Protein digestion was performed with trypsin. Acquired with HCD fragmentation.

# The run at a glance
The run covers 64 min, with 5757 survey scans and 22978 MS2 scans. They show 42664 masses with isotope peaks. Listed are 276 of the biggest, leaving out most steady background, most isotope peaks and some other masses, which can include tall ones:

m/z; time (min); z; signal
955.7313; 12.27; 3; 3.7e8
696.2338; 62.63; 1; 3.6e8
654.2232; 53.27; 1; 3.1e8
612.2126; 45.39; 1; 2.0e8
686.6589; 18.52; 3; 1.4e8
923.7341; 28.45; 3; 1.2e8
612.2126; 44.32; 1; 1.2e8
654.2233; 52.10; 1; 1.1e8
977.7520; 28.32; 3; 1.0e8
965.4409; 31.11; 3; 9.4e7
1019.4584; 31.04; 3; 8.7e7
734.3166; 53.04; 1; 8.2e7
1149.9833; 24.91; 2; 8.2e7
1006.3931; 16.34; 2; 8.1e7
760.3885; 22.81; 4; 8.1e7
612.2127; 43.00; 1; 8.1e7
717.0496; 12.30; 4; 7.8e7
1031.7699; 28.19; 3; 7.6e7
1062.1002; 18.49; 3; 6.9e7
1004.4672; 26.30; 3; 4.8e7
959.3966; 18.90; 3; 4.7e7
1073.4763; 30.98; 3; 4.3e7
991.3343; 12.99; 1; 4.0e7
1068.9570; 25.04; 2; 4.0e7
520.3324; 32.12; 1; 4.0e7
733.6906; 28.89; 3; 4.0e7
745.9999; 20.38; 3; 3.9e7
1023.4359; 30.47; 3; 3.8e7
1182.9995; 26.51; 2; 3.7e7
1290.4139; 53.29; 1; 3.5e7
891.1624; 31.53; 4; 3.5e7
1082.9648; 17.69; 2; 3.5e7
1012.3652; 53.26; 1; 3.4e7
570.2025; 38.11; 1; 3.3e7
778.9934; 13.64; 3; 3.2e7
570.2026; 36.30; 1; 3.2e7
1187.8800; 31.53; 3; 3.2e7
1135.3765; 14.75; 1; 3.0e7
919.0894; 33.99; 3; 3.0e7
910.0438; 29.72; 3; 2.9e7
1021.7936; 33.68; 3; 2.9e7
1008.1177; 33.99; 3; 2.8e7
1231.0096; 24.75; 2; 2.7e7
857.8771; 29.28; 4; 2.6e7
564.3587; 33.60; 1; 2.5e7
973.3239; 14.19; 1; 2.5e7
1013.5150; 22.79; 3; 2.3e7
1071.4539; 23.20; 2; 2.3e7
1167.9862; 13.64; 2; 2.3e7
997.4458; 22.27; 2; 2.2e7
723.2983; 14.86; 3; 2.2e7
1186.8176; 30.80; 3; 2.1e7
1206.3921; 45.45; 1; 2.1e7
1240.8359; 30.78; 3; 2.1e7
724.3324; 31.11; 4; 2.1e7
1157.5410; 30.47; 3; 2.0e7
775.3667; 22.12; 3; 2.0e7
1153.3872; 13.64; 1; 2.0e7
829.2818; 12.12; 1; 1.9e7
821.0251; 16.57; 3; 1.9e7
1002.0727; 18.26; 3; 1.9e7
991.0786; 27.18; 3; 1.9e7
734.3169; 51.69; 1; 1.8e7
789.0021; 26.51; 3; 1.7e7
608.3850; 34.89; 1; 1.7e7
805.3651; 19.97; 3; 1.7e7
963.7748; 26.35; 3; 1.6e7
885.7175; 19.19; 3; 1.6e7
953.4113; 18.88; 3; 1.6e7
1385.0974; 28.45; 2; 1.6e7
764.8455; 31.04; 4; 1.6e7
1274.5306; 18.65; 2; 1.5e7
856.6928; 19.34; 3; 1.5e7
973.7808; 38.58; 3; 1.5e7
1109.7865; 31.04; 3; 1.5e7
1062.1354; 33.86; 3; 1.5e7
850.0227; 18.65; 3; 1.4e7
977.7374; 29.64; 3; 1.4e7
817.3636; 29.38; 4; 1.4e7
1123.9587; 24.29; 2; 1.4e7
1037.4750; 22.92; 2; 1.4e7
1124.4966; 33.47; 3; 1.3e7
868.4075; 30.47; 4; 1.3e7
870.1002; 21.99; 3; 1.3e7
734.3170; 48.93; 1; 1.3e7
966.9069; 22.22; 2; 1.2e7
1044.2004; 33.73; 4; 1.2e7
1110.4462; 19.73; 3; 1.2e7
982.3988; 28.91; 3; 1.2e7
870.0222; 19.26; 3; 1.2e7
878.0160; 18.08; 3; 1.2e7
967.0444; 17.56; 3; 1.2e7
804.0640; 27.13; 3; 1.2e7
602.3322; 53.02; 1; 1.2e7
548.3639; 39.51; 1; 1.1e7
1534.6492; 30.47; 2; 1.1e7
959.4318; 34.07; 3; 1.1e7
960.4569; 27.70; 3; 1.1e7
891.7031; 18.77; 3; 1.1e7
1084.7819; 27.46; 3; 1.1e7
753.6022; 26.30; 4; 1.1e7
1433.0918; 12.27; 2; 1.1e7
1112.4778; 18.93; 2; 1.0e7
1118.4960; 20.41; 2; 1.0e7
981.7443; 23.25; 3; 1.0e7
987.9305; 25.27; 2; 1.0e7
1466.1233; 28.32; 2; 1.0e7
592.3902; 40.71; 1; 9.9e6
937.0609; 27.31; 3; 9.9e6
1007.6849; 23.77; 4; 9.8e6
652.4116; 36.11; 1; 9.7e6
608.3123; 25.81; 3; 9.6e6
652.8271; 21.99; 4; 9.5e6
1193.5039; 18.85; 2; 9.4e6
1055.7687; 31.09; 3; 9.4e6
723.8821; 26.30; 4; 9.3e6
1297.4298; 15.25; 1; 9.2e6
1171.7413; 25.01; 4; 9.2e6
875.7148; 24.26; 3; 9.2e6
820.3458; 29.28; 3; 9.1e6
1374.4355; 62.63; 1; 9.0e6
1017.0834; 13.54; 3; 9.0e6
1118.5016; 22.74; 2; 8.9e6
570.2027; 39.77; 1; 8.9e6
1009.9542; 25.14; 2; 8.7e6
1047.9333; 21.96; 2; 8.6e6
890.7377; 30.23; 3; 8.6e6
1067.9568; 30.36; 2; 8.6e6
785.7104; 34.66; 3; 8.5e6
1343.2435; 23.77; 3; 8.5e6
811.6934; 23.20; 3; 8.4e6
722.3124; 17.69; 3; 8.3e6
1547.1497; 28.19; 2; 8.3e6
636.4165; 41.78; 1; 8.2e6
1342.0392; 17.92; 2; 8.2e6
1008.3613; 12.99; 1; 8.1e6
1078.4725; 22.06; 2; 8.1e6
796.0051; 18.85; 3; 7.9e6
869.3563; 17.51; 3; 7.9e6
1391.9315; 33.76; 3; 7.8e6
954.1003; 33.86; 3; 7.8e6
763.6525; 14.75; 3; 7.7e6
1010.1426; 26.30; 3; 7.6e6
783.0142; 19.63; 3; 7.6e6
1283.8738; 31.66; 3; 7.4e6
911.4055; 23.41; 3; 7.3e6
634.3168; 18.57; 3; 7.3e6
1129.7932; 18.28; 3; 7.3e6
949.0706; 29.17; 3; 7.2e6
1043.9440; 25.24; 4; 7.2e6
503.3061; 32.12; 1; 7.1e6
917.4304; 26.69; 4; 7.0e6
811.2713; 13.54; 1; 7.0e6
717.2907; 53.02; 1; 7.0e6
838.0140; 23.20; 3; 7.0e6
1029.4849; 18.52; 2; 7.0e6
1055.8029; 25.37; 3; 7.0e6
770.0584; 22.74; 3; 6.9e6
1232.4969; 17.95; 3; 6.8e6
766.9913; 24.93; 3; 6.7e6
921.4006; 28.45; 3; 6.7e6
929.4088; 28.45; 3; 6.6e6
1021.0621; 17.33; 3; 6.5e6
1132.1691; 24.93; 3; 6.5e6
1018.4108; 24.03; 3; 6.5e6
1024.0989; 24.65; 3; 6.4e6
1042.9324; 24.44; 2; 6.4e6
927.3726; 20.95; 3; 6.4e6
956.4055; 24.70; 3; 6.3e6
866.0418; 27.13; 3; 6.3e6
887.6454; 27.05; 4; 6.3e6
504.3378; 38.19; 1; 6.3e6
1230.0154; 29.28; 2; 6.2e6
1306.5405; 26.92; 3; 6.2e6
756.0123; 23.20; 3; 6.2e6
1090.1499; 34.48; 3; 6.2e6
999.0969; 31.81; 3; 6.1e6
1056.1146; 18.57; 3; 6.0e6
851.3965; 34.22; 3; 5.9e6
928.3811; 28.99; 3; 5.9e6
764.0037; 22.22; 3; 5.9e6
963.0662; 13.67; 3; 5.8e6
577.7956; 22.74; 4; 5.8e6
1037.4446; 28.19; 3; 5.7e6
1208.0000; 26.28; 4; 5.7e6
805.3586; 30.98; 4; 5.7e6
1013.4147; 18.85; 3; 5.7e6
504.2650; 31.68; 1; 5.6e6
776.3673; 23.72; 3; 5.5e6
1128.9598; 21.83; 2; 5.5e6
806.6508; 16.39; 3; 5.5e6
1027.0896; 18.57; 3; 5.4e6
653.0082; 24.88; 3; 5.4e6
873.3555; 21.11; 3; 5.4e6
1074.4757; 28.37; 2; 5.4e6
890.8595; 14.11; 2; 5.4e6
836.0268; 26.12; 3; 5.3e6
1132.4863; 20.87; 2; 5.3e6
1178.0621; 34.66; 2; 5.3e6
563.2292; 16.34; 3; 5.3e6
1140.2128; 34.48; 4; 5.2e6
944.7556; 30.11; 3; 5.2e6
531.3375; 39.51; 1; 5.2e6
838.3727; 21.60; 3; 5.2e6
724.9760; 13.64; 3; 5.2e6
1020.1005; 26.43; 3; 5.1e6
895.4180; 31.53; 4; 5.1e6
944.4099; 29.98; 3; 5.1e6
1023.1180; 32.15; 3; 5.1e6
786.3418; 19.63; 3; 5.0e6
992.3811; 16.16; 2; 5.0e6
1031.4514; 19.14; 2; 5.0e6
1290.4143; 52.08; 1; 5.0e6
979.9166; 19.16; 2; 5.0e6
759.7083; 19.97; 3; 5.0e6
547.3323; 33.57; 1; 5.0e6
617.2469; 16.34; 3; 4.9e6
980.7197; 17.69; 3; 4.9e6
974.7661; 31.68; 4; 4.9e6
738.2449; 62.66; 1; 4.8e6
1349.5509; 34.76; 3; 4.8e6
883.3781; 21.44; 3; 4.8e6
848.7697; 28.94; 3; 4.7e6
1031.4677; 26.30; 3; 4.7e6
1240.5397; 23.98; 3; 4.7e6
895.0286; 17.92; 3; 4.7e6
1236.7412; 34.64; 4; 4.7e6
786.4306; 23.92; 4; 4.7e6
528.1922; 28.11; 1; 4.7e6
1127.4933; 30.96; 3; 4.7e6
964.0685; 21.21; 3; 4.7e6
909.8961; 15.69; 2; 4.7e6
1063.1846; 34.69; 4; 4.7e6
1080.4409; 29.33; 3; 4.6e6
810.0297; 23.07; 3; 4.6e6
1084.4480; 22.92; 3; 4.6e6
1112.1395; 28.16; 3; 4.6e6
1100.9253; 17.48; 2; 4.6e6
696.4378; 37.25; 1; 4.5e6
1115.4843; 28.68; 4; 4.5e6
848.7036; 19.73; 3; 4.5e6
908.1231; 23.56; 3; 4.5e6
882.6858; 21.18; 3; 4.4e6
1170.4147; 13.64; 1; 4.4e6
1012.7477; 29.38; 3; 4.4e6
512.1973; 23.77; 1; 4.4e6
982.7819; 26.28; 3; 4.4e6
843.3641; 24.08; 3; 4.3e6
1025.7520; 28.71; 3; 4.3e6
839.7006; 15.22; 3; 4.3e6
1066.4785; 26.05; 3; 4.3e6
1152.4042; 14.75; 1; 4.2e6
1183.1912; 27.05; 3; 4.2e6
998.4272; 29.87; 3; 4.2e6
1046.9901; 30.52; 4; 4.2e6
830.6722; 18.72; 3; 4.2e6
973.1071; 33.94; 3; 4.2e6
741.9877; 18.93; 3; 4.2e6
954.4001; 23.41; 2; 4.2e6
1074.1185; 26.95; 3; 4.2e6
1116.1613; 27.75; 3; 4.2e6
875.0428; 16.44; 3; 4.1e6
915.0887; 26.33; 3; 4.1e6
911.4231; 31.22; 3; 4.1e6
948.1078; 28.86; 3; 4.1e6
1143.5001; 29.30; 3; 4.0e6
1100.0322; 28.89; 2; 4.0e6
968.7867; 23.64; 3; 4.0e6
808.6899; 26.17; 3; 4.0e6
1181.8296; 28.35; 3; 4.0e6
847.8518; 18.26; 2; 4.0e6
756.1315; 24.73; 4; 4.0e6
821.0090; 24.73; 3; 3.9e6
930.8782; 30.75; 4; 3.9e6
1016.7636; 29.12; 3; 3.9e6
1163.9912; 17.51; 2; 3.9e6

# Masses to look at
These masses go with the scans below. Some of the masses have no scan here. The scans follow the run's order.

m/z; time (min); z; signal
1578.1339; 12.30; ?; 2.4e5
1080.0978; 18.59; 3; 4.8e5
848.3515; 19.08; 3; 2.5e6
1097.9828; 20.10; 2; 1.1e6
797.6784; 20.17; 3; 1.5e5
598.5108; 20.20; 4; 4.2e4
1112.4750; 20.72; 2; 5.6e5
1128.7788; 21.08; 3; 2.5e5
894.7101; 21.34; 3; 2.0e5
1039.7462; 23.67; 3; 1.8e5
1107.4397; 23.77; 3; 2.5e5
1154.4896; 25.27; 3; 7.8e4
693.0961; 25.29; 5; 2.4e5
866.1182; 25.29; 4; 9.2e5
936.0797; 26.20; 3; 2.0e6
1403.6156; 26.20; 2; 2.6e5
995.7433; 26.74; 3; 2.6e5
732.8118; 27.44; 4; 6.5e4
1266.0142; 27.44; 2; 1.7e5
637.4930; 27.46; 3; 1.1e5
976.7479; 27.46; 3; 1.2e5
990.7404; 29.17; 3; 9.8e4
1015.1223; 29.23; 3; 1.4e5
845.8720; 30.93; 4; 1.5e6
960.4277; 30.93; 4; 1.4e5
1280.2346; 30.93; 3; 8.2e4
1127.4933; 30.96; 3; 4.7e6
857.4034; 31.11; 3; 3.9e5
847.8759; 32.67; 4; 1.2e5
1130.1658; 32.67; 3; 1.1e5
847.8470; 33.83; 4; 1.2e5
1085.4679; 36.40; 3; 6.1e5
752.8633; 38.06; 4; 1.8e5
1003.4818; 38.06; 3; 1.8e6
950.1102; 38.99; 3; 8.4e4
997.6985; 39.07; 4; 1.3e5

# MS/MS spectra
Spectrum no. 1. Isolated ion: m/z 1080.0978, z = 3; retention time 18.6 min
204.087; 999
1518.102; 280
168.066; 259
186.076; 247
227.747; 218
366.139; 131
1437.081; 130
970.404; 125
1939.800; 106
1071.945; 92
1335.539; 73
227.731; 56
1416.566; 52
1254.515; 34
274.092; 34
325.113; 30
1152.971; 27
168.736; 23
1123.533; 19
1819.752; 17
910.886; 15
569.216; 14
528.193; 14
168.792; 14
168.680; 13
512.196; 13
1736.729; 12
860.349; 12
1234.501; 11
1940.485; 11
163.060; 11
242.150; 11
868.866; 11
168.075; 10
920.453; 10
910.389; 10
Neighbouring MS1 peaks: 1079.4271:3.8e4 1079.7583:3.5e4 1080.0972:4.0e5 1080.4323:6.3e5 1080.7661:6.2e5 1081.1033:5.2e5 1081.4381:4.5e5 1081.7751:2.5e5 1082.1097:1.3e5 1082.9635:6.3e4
Best candidate: no peptide assigned

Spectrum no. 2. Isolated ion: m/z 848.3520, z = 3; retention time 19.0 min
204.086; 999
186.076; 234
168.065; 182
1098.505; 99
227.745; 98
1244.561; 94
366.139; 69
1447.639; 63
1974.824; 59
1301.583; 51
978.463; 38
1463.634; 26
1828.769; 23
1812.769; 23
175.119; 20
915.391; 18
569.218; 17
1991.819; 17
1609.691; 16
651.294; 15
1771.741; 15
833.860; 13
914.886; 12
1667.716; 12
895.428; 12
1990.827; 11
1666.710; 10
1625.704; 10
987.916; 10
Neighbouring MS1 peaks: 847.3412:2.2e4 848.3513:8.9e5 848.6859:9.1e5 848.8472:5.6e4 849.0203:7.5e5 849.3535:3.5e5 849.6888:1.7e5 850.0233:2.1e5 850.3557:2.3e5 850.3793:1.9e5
Best candidate: unknown

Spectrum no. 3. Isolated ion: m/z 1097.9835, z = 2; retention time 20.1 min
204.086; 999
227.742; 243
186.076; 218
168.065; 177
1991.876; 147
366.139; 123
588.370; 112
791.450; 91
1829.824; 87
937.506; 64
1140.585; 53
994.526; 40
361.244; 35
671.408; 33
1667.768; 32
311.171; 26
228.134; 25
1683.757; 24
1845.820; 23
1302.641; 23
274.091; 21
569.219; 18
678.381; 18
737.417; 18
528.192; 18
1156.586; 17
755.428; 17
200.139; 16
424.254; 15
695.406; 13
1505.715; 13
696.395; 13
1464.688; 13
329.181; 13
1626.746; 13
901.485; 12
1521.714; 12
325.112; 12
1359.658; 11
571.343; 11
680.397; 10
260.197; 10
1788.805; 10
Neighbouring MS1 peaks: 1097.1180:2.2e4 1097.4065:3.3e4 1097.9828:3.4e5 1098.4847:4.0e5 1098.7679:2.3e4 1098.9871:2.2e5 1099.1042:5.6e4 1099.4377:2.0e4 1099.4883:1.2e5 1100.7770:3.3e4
Best candidate: unassigned

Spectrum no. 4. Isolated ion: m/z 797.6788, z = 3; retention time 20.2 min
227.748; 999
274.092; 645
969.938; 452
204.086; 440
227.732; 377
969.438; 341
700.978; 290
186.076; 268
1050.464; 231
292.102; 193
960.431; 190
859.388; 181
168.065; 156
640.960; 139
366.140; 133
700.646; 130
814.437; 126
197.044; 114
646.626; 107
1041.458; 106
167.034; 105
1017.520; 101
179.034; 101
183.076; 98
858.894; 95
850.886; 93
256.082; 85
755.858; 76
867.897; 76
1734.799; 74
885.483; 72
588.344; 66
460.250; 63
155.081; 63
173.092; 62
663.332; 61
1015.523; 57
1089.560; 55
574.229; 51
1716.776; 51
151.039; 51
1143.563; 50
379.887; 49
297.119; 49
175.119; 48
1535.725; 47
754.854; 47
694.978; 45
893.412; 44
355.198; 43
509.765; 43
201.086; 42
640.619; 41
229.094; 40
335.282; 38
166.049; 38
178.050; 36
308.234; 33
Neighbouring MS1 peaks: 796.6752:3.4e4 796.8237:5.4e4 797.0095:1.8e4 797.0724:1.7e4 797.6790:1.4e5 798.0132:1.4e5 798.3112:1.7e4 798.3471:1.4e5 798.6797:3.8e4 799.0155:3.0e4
Best candidate: EANNYEEAPEKPTSR with O-linked sugar of composition HexNAc1Hex1NeuAc1 (+656.228 Da) (unlocalised)
Certainty: 90%
Close rivals: -
Labelled peaks: NeuAc-H2O at 274.092, Y1^2 iso1 at 969.938, HexNAc at 204.086, Y1^2 at 969.438, HexNAc-H2O at 186.076, NeuAc at 292.102, HexNAc-2H2O at 168.065, HexHexNAc at 366.140, y7 at 814.437, Y1^3 at 646.626, b2-H2O at 183.076, Y0^2 at 867.897, Y0 at 1734.799, y8 at 885.483, y5 at 588.344, y4 at 460.250, a2 at 173.092, b5-H2O at 574.229, y10 at 1143.563, b3-H2O at 297.119, y1 at 175.119, int PEK at 355.198, b2 at 201.086

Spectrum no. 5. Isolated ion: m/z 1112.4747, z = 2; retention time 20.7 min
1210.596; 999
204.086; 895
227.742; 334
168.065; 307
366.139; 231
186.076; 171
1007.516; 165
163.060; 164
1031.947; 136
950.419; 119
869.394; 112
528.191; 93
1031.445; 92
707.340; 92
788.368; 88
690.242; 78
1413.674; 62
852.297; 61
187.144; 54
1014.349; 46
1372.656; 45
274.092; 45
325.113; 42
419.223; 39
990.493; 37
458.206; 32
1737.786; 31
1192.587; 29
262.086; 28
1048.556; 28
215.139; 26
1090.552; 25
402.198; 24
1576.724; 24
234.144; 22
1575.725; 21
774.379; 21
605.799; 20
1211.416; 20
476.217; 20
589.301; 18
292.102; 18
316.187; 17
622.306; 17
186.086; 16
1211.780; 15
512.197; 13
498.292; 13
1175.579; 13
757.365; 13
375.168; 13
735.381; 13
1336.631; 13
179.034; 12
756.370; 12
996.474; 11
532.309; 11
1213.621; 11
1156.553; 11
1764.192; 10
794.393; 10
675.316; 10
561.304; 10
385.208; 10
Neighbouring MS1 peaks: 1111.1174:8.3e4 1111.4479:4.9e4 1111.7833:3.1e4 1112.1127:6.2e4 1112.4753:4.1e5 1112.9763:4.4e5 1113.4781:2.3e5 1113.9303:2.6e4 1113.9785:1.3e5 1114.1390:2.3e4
Best candidate: NVTLSC[+57.0215]VSK, glycosylated (about 1216 Da of glycan, composition uncertain)
Certainty: 90%
Close rivals: -
Labelled peaks: Y1 at 1210.596, HexNAc at 204.086, HexNAc-2H2O at 168.065, HexHexNAc at 366.139, HexNAc-H2O at 186.076, Y0 at 1007.516, Y5^2 at 950.419, Y4^2 at 869.394, Hex2HexNAc at 528.191, Y2^2 at 707.340, Y3^2 at 788.368, Y2 at 1413.674, int TL-CO at 187.144, Y4 at 1737.786, int TL at 215.139, Y3 iso1 at 1576.724, y2 at 234.144, Y3 at 1575.725, b7 at 774.379, Y1^2 at 605.799, y4-NH3 at 476.217, y3-NH3 at 316.187, b7-NH3 at 757.365, b7-H2O at 756.370, y7 at 794.393, b6 at 675.316

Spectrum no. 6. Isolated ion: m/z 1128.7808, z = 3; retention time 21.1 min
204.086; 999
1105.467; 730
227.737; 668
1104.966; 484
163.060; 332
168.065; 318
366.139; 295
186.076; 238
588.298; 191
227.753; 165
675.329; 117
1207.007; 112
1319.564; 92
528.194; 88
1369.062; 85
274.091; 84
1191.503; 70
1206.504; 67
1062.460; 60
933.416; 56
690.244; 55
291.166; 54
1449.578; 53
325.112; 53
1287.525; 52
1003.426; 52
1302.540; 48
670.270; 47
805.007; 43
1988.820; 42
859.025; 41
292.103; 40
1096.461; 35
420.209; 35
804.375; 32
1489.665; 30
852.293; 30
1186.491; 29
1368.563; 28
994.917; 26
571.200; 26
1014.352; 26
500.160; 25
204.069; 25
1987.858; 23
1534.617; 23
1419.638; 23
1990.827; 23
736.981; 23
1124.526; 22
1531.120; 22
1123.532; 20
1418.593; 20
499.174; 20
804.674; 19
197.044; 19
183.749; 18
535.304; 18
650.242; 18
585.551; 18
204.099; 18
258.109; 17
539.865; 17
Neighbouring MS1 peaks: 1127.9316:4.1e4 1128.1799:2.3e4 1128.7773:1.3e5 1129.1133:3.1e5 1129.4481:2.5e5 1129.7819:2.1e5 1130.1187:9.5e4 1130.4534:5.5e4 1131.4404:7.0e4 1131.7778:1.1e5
Best candidate: ENGTDAVQEEEESPAEGSK, glycosylated (about 1378 Da of glycan, composition uncertain)
Certainty: 90%
Close rivals: -
Labelled peaks: HexNAc at 204.086, Y1^2 iso1 at 1105.467, Y1^2 at 1104.966, HexNAc-2H2O at 168.065, HexHexNAc at 366.139, HexNAc-H2O at 186.076, y6 at 588.298, y7 at 675.329, Y2^2 iso1 at 1207.007, y12 at 1319.564, Hex2HexNAc at 528.194, Y4^2 iso1 at 1369.062, y11 at 1191.503, Y2^2 at 1206.504, y10 at 1062.460, y9 at 933.416, y3 at 291.166, Y5^2 at 1449.578, Y3^2 at 1287.525, Y0^2 at 1003.426, y12-NH3 at 1302.540, b7-NH3 at 670.270, Y2^3 iso1 at 805.007, y4 at 420.209, y8 at 804.375, y14 at 1489.665, Y4^2 at 1368.563, b6-NH3 at 571.200, b5-NH3 at 500.160, Y1^3 at 736.981, b5-H2O at 499.174, Y2^3 at 804.674, int QE at 258.109

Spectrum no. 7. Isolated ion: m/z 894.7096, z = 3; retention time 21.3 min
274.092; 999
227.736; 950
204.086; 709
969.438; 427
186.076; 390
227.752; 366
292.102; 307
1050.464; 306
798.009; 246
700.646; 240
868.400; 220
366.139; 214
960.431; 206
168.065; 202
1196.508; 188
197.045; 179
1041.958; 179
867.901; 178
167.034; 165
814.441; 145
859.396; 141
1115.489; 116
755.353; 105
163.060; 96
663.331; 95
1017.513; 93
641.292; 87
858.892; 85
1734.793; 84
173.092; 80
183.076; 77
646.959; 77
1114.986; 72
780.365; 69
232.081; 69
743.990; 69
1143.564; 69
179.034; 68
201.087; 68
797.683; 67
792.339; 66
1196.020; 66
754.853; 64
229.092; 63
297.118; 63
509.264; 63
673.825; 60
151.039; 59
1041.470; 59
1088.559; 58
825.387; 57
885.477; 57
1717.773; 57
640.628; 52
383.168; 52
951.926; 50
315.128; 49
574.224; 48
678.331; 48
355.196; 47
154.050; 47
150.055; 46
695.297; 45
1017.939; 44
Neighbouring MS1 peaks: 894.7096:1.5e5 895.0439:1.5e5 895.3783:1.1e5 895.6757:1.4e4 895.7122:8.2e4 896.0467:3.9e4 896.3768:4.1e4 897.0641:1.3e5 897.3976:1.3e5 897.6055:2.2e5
Best candidate: unknown

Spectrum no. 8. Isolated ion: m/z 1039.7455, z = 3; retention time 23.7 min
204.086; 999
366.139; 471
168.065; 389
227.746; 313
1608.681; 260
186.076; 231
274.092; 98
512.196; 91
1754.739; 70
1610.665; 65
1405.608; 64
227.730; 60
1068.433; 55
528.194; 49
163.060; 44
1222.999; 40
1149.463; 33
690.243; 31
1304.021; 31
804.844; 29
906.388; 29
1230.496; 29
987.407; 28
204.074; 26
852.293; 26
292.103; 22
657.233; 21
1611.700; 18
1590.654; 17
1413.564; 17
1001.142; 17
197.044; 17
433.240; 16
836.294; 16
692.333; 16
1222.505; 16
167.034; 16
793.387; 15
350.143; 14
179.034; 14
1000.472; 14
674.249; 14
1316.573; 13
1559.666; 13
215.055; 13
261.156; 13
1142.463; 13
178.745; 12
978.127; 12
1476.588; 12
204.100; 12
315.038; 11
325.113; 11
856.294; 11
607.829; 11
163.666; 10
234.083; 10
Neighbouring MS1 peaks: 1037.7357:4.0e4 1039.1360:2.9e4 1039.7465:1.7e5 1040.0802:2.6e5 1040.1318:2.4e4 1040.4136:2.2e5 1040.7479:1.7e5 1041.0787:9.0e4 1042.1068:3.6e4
Best candidate: DYGNYTC[+57.0215]VATNK plus an N-glycan near 1712 Da; its composition is open
Certainty: 90%
Close rivals: -
Labelled peaks: HexNAc at 204.086, HexHexNAc at 366.139, HexNAc-2H2O at 168.065, Y1 at 1608.681, HexNAc-H2O at 186.076, HexHexNAcFuc at 512.196, Y1+Fuc at 1754.739, Y0 at 1405.608, Y4^2 at 1068.433, Hex2HexNAc at 528.194, Y5^2 at 1149.463, Y1^2 at 804.844, Y2^2 at 906.388, Y3^2 at 987.407, y4 at 433.240, y6 at 692.333, y7 at 793.387, y2 at 261.156, b7-H2O at 856.294

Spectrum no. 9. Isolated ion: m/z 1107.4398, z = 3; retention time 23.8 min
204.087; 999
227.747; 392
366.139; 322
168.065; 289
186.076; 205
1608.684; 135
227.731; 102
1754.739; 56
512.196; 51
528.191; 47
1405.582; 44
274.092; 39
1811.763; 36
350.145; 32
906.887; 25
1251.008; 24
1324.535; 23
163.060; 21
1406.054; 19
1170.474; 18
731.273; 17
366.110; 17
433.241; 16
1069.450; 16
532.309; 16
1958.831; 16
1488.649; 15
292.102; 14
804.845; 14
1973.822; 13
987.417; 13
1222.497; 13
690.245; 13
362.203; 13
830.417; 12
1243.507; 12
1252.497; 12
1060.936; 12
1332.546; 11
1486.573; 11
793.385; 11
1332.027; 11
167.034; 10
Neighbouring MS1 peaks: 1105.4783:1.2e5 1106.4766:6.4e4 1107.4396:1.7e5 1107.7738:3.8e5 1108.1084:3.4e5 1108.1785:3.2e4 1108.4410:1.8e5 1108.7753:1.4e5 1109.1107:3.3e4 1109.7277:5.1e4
Best candidate: DYGNYTC[+57.0215]VATNK with an N-glycan of about 1915 Da, composition not settled
Certainty: 90%
Close rivals: -
Labelled peaks: HexNAc at 204.087, HexHexNAc at 366.139, HexNAc-2H2O at 168.065, HexNAc-H2O at 186.076, Y1 at 1608.684, Y1+Fuc at 1754.739, HexHexNAcFuc at 512.196, Hex2HexNAc at 528.191, Y0 at 1405.582, Y2 at 1811.763, y4 at 433.241, y5 at 532.309, Y1^2 at 804.845, Y3 at 1973.822, Y3^2 at 987.417, y3 at 362.203, y7 at 793.385

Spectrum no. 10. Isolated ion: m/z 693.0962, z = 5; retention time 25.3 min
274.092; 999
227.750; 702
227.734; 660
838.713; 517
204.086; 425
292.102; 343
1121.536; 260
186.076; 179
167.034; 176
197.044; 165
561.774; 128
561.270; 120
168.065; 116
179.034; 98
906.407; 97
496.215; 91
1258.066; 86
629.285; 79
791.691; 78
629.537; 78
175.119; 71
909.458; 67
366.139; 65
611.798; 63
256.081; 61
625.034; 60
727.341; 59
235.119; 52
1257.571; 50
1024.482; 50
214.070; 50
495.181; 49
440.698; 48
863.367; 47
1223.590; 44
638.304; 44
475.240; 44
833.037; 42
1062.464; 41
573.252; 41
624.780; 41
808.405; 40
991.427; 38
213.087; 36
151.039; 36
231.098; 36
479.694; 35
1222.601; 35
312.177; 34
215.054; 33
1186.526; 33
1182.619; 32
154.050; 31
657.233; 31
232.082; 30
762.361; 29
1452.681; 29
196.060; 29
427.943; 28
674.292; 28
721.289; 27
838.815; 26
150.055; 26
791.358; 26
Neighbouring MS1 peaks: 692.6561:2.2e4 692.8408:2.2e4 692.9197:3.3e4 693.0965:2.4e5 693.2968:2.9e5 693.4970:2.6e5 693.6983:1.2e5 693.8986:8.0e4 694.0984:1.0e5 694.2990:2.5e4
Best candidate: AAPHQEDNQATETPDTGLYYHR, carrying O-linked sugar of composition HexNAc1Hex1NeuAc2 (+947.323 Da) at an undetermined site
Certainty: 90%
Close rivals: -
Labelled peaks: NeuAc-H2O at 274.092, Y0^3 at 838.713, HexNAc at 204.086, NeuAc at 292.102, y9 at 1121.536, HexNAc-H2O at 186.076, y9^2 iso1 at 561.774, y9^2 at 561.270, HexNAc-2H2O at 168.065, Y1^3 at 906.407, b9^2 at 496.215, Y0^2 iso1 at 1258.066, Y0^4 at 629.285, Y0^4 iso1 at 629.537, y1 at 175.119, y7 at 909.458, HexHexNAc at 366.139, y10^2 at 611.798, int PH at 235.119, Y0^2 at 1257.571, y8 at 1024.482, b8 at 863.367, y4 at 638.304, y3 at 475.240, b10 at 1062.464, b11-H2O^2 at 573.252, y6 at 808.405, b9 at 991.427, int PD at 213.087, int TE at 231.098, y10 at 1222.601, y2 at 312.177, y20^2 at 1186.526, HexHexNAcNeuAc at 657.233, y13^2 at 762.361, y12 at 1452.681, int PHQEDN at 721.289, y20^3 at 791.358

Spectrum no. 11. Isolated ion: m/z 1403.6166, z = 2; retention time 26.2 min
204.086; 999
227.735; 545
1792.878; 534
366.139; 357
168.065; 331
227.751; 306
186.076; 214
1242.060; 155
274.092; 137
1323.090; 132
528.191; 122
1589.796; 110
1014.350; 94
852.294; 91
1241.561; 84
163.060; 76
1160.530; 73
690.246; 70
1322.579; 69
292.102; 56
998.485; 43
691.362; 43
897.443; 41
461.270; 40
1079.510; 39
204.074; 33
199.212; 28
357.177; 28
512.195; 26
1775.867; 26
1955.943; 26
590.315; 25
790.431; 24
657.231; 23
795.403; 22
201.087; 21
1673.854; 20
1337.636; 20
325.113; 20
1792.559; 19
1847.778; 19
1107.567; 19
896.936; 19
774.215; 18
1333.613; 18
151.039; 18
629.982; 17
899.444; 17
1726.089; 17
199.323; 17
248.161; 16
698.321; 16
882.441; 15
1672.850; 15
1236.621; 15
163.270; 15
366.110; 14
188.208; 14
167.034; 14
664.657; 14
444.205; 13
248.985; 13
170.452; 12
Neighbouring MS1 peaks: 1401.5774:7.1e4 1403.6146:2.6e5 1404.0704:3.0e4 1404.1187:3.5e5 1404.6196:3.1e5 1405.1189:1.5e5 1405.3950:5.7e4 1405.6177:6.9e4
Best candidate: GVAEVTENVTEGGVTK with an N-glycan of about 1216 Da, composition not settled
Certainty: 90%
Close rivals: -
Labelled peaks: HexNAc at 204.086, Y1 at 1792.878, HexHexNAc at 366.139, HexNAc-2H2O at 168.065, HexNAc-H2O at 186.076, Y5^2 iso1 at 1242.060, Hex2HexNAc at 528.191, Y0 at 1589.796, Y5^2 at 1241.561, Y4^2 at 1160.530, Y2^2 at 998.485, y7 at 691.362, y5 at 461.270, Y3^2 at 1079.510, b4 at 357.177, y6 at 590.315, y8 at 790.431, Y0^2 at 795.403, int AE at 201.087, Y1^2 at 896.936, b9 at 899.444, y2 at 248.161, int VTEN at 444.205

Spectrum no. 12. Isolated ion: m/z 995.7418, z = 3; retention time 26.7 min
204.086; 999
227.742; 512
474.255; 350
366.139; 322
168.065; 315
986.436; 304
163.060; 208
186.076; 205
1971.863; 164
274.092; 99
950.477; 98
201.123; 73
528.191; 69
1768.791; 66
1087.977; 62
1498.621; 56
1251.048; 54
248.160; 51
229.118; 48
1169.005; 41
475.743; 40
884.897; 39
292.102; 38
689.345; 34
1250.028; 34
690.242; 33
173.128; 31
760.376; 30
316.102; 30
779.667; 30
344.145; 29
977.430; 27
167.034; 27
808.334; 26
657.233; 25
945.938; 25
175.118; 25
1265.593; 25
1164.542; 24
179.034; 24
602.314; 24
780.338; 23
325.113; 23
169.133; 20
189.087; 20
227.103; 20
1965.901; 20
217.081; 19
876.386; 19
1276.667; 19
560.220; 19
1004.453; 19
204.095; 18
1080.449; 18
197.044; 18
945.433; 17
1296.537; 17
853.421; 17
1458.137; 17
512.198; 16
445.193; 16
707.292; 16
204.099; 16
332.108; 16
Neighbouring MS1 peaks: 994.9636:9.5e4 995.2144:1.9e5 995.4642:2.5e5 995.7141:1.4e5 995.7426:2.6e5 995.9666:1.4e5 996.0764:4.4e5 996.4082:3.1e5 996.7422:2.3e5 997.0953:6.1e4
Best candidate: DLDTDFTSNASQPETK, glycosylated (about 1216 Da of glycan, composition uncertain)
Certainty: 90%
Close rivals: -
Labelled peaks: HexNAc at 204.086, y4 at 474.255, HexHexNAc at 366.139, HexNAc-2H2O at 168.065, Y1^2 at 986.436, HexNAc-H2O at 186.076, Y1 at 1971.863, a2 at 201.123, Hex2HexNAc at 528.191, Y0 at 1768.791, Y2^2 at 1087.977, y2 at 248.160, b2 at 229.118, Y3^2 at 1169.005, Y0^2 at 884.897, y6 at 689.345, Y4^2 at 1250.028, y7 at 760.376, Y3^3 at 779.667, b3 at 344.145, b7 at 808.334, y5 at 602.314, a7 at 780.338, int TS at 189.087, int PE at 227.103, int DT at 217.081, b5 at 560.220, b10 at 1080.449, b4 at 445.193, b6 at 707.292, int DTD at 332.108

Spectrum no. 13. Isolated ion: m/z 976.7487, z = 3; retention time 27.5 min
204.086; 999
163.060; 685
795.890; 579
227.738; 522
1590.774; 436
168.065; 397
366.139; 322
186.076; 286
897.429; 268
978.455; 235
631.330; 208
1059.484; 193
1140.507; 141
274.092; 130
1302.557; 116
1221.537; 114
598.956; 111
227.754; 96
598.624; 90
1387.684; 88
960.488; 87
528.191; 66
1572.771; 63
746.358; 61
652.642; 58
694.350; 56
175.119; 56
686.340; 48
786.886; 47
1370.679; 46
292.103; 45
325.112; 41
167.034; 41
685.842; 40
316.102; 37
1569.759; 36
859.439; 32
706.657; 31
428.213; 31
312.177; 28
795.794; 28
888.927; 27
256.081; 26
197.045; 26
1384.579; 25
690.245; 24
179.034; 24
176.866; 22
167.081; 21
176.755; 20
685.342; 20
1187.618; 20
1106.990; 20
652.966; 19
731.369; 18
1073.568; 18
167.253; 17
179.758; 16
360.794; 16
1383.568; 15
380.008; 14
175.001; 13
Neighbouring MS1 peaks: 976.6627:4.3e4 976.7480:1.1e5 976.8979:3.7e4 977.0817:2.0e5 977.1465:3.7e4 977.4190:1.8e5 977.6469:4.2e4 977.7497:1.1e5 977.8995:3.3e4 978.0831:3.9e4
Best candidate: EANLTLDGYVHR carrying about 1541 Da of N-glycan of unsettled composition
Certainty: 90%
Close rivals: -
Labelled peaks: HexNAc at 204.086, Y1^2 at 795.890, Y1 at 1590.774, HexNAc-2H2O at 168.065, HexHexNAc at 366.139, HexNAc-H2O at 186.076, Y2^2 at 897.429, Y3^2 at 978.455, y5 at 631.330, Y5^2 at 1140.507, Y2^3 iso1 at 598.956, Y2^3 at 598.624, Y0 at 1387.684, y8 at 960.488, Hex2HexNAc at 528.191, y6 at 746.358, Y3^3 at 652.642, Y0^2 at 694.350, y1 at 175.119, y7 at 859.439, Y4^3 at 706.657, b4 at 428.213, y2 at 312.177, y10 at 1187.618, y9 at 1073.568

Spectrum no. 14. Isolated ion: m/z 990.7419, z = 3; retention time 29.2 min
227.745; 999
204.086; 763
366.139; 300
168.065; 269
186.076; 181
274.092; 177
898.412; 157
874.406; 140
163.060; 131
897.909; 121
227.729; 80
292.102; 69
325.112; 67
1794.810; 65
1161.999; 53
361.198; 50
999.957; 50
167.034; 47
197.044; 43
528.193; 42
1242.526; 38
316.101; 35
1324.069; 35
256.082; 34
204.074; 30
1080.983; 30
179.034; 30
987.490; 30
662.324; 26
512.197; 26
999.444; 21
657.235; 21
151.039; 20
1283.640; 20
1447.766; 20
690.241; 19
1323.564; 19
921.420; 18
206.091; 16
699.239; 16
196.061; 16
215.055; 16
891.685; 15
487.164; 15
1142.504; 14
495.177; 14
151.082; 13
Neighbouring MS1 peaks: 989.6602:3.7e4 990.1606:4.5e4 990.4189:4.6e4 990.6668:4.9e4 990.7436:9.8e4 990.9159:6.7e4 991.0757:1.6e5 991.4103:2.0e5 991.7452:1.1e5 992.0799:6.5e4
Best candidate: SSSNQTLPDSVDWR carrying about 1378 Da of N-glycan of unsettled composition
Certainty: 90%
Close rivals: -
Labelled peaks: HexNAc at 204.086, HexHexNAc at 366.139, HexNAc-2H2O at 168.065, HexNAc-H2O at 186.076, Y1^2 iso1 at 898.412, y7 at 874.406, Y1^2 at 897.909, Y1 at 1794.810, y2 at 361.198, Hex2HexNAc at 528.193, Y5^2 at 1242.526, y8 at 987.490, y5 at 662.324, b10-H2O at 999.444

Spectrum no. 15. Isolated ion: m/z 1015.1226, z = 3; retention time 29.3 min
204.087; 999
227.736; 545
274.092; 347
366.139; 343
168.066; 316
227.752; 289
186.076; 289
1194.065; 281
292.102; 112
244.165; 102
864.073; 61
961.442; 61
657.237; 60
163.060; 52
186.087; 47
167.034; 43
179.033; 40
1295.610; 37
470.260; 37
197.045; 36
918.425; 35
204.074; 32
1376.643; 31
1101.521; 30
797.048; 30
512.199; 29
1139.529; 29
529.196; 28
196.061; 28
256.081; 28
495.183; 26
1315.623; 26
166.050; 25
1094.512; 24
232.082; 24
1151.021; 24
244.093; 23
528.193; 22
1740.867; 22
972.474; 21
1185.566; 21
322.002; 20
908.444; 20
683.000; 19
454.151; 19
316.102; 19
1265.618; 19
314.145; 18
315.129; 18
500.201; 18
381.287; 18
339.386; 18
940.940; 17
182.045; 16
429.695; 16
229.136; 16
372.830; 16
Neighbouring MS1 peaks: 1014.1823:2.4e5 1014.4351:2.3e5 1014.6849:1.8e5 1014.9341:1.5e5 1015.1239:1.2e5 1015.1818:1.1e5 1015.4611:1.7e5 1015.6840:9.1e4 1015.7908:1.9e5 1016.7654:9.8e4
Best candidate: no reliable match

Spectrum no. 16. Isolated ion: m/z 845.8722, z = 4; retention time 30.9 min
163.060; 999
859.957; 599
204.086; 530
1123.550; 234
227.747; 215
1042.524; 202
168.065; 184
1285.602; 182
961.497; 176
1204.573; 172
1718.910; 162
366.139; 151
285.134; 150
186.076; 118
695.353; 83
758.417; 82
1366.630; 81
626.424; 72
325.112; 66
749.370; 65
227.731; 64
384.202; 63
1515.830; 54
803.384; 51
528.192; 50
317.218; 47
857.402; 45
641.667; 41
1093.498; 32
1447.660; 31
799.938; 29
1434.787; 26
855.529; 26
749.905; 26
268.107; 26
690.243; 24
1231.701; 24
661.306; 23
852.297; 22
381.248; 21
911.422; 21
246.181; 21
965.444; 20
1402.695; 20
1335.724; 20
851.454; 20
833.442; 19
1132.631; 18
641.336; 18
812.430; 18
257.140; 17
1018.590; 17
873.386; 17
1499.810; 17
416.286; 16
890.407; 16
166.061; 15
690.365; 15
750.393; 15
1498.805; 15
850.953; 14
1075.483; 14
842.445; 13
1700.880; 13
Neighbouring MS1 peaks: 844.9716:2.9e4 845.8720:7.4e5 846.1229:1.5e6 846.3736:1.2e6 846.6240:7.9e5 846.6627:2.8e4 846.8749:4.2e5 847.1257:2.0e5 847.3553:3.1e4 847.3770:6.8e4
Best candidate: FHVN[+1864.6342]YTQPLVAVK
Certainty: 90%
Close rivals: -
Labelled peaks: Y1^2 at 859.957, HexNAc at 204.086, Y4^2 at 1123.550, Y3^2 at 1042.524, HexNAc-2H2O at 168.065, Y2^2 at 961.497, Y5^2 at 1204.573, Y1 at 1718.910, HexHexNAc at 366.139, b2 at 285.134, HexNAc-H2O at 186.076, Y3^3 at 695.353, Y0^2 at 758.417, y6 at 626.424, Y4^3 at 749.370, b3 at 384.202, Y0 at 1515.830, Y5^3 at 803.384, Hex2HexNAc at 528.192, y3 at 317.218, Y2^3 iso1 at 641.667, y8 at 855.529, y11 at 1231.701, b5 at 661.306, int PLVA at 381.248, y2 at 246.181, y10 at 1132.631, Y2^3 at 641.336, a2 at 257.140, y9 at 1018.590, b7-NH3 at 873.386, y4 at 416.286, b7 at 890.407

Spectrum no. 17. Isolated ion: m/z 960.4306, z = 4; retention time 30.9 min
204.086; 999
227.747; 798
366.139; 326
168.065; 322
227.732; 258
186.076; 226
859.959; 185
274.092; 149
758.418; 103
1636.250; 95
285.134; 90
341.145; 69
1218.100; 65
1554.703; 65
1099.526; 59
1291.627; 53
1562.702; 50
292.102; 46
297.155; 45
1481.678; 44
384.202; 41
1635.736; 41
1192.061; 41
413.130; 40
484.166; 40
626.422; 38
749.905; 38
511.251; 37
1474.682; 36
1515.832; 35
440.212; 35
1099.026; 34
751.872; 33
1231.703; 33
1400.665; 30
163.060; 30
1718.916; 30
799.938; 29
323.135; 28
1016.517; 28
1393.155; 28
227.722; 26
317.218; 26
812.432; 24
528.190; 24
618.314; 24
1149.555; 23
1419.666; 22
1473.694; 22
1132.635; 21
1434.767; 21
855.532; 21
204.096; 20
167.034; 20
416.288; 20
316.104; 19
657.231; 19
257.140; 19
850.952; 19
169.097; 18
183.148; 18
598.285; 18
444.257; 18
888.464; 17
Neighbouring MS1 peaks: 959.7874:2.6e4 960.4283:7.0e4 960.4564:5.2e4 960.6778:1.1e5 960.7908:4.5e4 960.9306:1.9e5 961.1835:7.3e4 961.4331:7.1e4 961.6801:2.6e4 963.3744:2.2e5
Best candidate: FHVNYTQPLVAVK, glycosylated (about 2321 Da of glycan, composition uncertain), taking the precursor as the M+2 isotope peak
Certainty: 90%
Close rivals: -
Labelled peaks: HexNAc at 204.086, HexHexNAc at 366.139, HexNAc-2H2O at 168.065, HexNAc-H2O at 186.076, Y1^2 at 859.959, Y0^2 at 758.418, b2 at 285.134, b3 at 384.202, y6 at 626.422, Y0 at 1515.832, y11 at 1231.703, Y1 at 1718.916, y3 at 317.218, Hex2HexNAc at 528.190, y10 at 1132.635, y8 at 855.532, y4 at 416.288, a2 at 257.140

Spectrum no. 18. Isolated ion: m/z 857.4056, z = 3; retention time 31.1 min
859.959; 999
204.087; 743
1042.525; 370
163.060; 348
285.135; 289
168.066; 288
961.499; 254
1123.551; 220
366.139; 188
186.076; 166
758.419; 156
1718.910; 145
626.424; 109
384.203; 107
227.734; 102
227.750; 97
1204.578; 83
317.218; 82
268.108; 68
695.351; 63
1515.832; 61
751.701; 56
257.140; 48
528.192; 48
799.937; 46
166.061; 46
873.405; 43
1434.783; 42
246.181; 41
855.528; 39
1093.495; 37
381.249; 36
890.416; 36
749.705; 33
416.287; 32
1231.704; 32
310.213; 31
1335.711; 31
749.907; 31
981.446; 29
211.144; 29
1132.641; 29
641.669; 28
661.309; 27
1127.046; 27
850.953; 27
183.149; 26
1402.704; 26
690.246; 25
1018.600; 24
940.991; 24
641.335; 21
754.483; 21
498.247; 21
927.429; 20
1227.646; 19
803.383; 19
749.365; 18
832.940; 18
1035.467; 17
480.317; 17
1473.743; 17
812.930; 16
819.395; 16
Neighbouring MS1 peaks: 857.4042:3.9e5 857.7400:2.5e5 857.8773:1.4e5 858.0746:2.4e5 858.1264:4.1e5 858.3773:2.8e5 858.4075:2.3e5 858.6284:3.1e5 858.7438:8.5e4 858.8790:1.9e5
Best candidate: FHVN[+1054.3700]YTQPLVAVK
Certainty: 90%
Close rivals: -
Labelled peaks: Y1^2 at 859.959, HexNAc at 204.087, Y3^2 at 1042.525, b2 at 285.135, HexNAc-2H2O at 168.066, Y2^2 at 961.499, Y4^2 at 1123.551, HexHexNAc at 366.139, HexNAc-H2O at 186.076, Y0^2 at 758.419, Y1 at 1718.910, y6 at 626.424, b3 at 384.203, Y5^2 at 1204.578, y3 at 317.218, Y3^3 at 695.351, Y0 at 1515.832, a2 at 257.140, Hex2HexNAc at 528.192, y2 at 246.181, y8 at 855.528, int PLVA at 381.249, b7 at 890.416, Y4^3 iso1 at 749.705, y4 at 416.287, y11 at 1231.704, int PLV at 310.213, int PL at 211.144, y10 at 1132.641, Y2^3 iso1 at 641.669, b5 at 661.309, int PL-CO at 183.149, y9 at 1018.600, Y2^3 at 641.335, y7 at 754.483, b4 at 498.247, Y5^3 at 803.383, Y4^3 at 749.365, int PLVAV at 480.317

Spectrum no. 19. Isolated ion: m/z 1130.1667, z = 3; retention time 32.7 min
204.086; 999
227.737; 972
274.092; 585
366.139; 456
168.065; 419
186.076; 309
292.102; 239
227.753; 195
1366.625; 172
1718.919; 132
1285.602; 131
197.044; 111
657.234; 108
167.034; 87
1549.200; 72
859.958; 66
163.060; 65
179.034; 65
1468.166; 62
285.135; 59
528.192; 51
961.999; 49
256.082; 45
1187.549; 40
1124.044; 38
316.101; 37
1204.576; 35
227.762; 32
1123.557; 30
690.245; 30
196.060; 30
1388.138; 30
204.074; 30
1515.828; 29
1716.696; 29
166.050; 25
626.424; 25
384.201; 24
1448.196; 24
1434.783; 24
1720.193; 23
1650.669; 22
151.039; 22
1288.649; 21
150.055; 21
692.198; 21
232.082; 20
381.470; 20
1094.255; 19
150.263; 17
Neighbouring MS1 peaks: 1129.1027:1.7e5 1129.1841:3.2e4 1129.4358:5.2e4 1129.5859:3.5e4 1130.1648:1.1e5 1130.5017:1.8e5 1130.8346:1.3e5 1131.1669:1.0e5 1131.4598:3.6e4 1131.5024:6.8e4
Best candidate: FHVN[+1872.6505]YTQPLVAVK
Certainty: 90%
Close rivals: -
Labelled peaks: HexNAc at 204.086, NeuAc-H2O at 274.092, HexHexNAc at 366.139, HexNAc-2H2O at 168.065, HexNAc-H2O at 186.076, NeuAc at 292.102, Y1 at 1718.919, HexHexNAcNeuAc at 657.234, Y1^2 at 859.958, b2 at 285.135, Hex2HexNAc at 528.192, Y5^2 at 1204.576, Y4^2 at 1123.557, Y0 at 1515.828, y6 at 626.424, b3 at 384.201

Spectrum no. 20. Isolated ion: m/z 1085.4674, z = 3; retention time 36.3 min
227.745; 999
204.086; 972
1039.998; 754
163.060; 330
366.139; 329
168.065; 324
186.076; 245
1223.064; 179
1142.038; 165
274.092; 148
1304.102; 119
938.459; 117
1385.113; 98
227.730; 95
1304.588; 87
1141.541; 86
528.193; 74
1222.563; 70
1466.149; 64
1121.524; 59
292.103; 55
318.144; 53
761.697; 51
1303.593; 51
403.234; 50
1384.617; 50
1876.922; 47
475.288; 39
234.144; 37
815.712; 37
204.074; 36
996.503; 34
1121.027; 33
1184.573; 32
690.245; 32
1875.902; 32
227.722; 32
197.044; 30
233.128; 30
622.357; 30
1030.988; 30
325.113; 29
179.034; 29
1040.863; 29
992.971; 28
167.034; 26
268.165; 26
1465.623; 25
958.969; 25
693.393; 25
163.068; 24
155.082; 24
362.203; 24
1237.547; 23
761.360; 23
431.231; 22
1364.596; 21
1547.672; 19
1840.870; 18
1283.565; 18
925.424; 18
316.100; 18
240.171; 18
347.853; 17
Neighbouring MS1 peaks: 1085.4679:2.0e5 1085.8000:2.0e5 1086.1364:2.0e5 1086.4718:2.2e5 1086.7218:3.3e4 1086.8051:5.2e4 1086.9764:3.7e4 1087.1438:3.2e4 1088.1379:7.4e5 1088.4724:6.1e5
Best candidate: YPGIFNSTTSDAFLQSK with an N-glycan of about 1378 Da, composition not settled
Certainty: 90%
Close rivals: -
Labelled peaks: HexNAc at 204.086, Y1^2 at 1039.998, HexHexNAc at 366.139, HexNAc-2H2O at 168.065, HexNAc-H2O at 186.076, Y3^2 iso1 at 1223.064, Y2^2 iso1 at 1142.038, Y4^2 iso1 at 1304.102, Y0^2 at 938.459, Y2^2 at 1141.541, Hex2HexNAc at 528.193, Y3^2 at 1222.563, b3 at 318.144, Y4^2 at 1303.593, a4 at 403.234, b13-NH3 at 1384.617, y4 at 475.288, y2 at 234.144, y9 at 996.503, y11 at 1184.573, Y0 at 1875.902, a2 at 233.128, y5 at 622.357, int PGI at 268.165, y6 at 693.393, int PG at 155.082, y3 at 362.203, b12-NH3 at 1237.547, b7-H2O at 761.360, b4 at 431.231

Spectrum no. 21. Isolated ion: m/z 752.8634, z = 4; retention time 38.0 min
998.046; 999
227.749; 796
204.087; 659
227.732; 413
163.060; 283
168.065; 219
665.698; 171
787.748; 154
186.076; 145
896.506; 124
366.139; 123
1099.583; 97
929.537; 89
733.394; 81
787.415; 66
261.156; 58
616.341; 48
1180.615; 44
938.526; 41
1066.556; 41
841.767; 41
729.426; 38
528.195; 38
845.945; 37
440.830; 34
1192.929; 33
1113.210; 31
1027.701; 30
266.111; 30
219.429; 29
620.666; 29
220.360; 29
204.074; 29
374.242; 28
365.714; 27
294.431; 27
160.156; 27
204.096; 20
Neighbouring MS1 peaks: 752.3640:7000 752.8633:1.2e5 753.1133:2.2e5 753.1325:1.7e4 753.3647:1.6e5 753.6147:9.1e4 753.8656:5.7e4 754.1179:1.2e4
Best candidate: IN[+1216.4229]NTHALVSLLQNLNK
Certainty: 90%
Close rivals: -
Labelled peaks: Y1^2 at 998.046, HexNAc at 204.087, HexNAc-2H2O at 168.065, Y1^3 at 665.698, Y3^3 iso1 at 787.748, HexNAc-H2O at 186.076, Y0^2 at 896.506, HexHexNAc at 366.139, Y2^2 at 1099.583, y8 at 929.537, Y2^3 at 733.394, Y3^3 at 787.415, y2 at 261.156, y5 at 616.341, Y3^2 at 1180.615, y6 at 729.426, Hex2HexNAc at 528.195, y3 at 374.242

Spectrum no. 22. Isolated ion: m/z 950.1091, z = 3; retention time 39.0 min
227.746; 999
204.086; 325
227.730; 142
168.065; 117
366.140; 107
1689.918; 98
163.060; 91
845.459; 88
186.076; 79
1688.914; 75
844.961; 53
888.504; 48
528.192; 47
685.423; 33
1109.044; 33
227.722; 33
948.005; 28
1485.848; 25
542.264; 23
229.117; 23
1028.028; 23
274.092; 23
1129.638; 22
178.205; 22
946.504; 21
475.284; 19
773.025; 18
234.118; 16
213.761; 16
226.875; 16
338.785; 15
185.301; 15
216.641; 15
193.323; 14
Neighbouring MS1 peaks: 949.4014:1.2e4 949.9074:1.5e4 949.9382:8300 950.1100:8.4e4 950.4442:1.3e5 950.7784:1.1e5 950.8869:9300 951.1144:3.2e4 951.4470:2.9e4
Best candidate: EVMSLLQPLNITK, glycosylated (about 1362 Da of glycan, composition uncertain)
Certainty: 90%
Close rivals: -
Labelled peaks: HexNAc at 204.086, HexNAc-2H2O at 168.065, HexHexNAc at 366.140, Y1 iso1 at 1689.918, Y1^2 iso1 at 845.459, HexNAc-H2O at 186.076, Y1 at 1688.914, Y1^2 at 844.961, Hex2HexNAc at 528.192, y6 at 685.423, Y0 at 1485.848, b5-H2O at 542.264, b2 at 229.117, Y2^2 at 946.504, y4 at 475.284

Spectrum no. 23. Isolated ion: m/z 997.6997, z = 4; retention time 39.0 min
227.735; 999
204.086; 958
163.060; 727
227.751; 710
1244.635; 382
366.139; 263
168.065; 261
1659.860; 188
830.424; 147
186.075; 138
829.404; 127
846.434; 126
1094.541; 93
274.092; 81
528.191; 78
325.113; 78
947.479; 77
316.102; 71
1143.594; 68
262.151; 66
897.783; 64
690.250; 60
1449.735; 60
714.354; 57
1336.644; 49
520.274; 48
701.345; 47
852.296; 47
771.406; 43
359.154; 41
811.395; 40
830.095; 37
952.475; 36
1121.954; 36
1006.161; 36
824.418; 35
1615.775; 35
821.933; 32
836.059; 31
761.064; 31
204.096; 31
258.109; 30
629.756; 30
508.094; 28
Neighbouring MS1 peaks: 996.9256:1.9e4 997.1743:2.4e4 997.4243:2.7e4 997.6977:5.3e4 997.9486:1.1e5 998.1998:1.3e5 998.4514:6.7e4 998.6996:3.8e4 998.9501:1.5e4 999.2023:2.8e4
Best candidate: unidentified

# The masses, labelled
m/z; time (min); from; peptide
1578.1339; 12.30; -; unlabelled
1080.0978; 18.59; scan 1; unlabelled
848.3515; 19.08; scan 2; unlabelled
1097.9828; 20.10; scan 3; unlabelled
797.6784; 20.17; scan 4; EANNYEEAPEKPTSR and O-linked sugar of composition HexNAc1Hex1NeuAc1 (+656.228 Da), position not fixed by the fragments
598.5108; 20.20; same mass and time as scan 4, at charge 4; EANNYEEAPEKPTSR and O-linked sugar of composition HexNAc1Hex1NeuAc1 (+656.228 Da), position not fixed by the fragments
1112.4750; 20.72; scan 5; NVTLSC[+57.0215]VSK carrying about 1216 Da of N-glycan of unsettled composition
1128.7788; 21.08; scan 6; ENGTDAVQEEEESPAEGSK with an N-glycan of about 1378 Da, composition not settled
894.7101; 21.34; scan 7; unlabelled
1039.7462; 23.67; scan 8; DYGNYTC[+57.0215]VATNK with an N-glycan of about 1712 Da, composition not settled
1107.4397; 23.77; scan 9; DYGNYTC[+57.0215]VATNK with an N-glycan of about 1915 Da, composition not settled
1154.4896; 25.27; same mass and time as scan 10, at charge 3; AAPHQEDNQATETPDTGLYYHR + O-linked sugar of composition HexNAc1Hex1NeuAc2 (+947.323 Da) (site open)
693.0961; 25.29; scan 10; AAPHQEDNQATETPDTGLYYHR plus O-linked sugar of composition HexNAc1Hex1NeuAc2 (+947.323 Da), site not determined
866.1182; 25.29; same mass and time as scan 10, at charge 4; AAPHQEDNQATETPDTGLYYHR plus O-linked sugar of composition HexNAc1Hex1NeuAc2 (+947.323 Da), site not determined
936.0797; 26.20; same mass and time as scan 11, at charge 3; GVAEVTENVTEGGVTK with an N-glycan of about 1216 Da, composition not settled
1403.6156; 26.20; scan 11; GVAEVTENVTEGGVTK plus an N-glycan near 1216 Da; its composition is open
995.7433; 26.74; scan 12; DLDTDFTSNASQPETK plus an N-glycan near 1216 Da; its composition is open
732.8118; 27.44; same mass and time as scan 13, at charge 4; EANLTLDGYVHR with an N-glycan of about 1541 Da, composition not settled
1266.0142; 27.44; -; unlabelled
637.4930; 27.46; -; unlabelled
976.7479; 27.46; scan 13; EANLTLDGYVHR with an N-glycan of about 1541 Da, composition not settled
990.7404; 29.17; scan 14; SSSNQTLPDSVDWR plus an N-glycan near 1378 Da; its composition is open
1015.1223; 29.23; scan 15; unlabelled
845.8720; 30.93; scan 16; FHVN[+1864.6342]YTQPLVAVK
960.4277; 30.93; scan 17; FHVNYTQPLVAVK, glycosylated (about 2321 Da of glycan, composition uncertain), taking the precursor as the M+2 isotope peak
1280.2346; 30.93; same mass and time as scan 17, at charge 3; FHVNYTQPLVAVK carrying about 2321 Da of N-glycan of unsettled composition, taking the precursor as the M+2 isotope peak
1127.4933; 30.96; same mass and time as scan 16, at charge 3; FHVN[+1864.6342]YTQPLVAVK
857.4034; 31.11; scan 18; FHVN[+1054.3700]YTQPLVAVK
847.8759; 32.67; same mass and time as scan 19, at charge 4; FHVN[+1872.6505]YTQPLVAVK
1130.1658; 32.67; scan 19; FHVN[+1872.6505]YTQPLVAVK
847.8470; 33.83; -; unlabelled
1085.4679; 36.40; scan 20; YPGIFNSTTSDAFLQSK, glycosylated (about 1378 Da of glycan, composition uncertain)
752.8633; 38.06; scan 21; IN[+1216.4229]NTHALVSLLQNLNK
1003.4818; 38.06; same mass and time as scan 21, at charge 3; IN[+1216.4229]NTHALVSLLQNLNK
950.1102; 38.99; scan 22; EVMSLLQPLNITK with an N-glycan of about 1362 Da, composition not settled
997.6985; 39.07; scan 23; unlabelled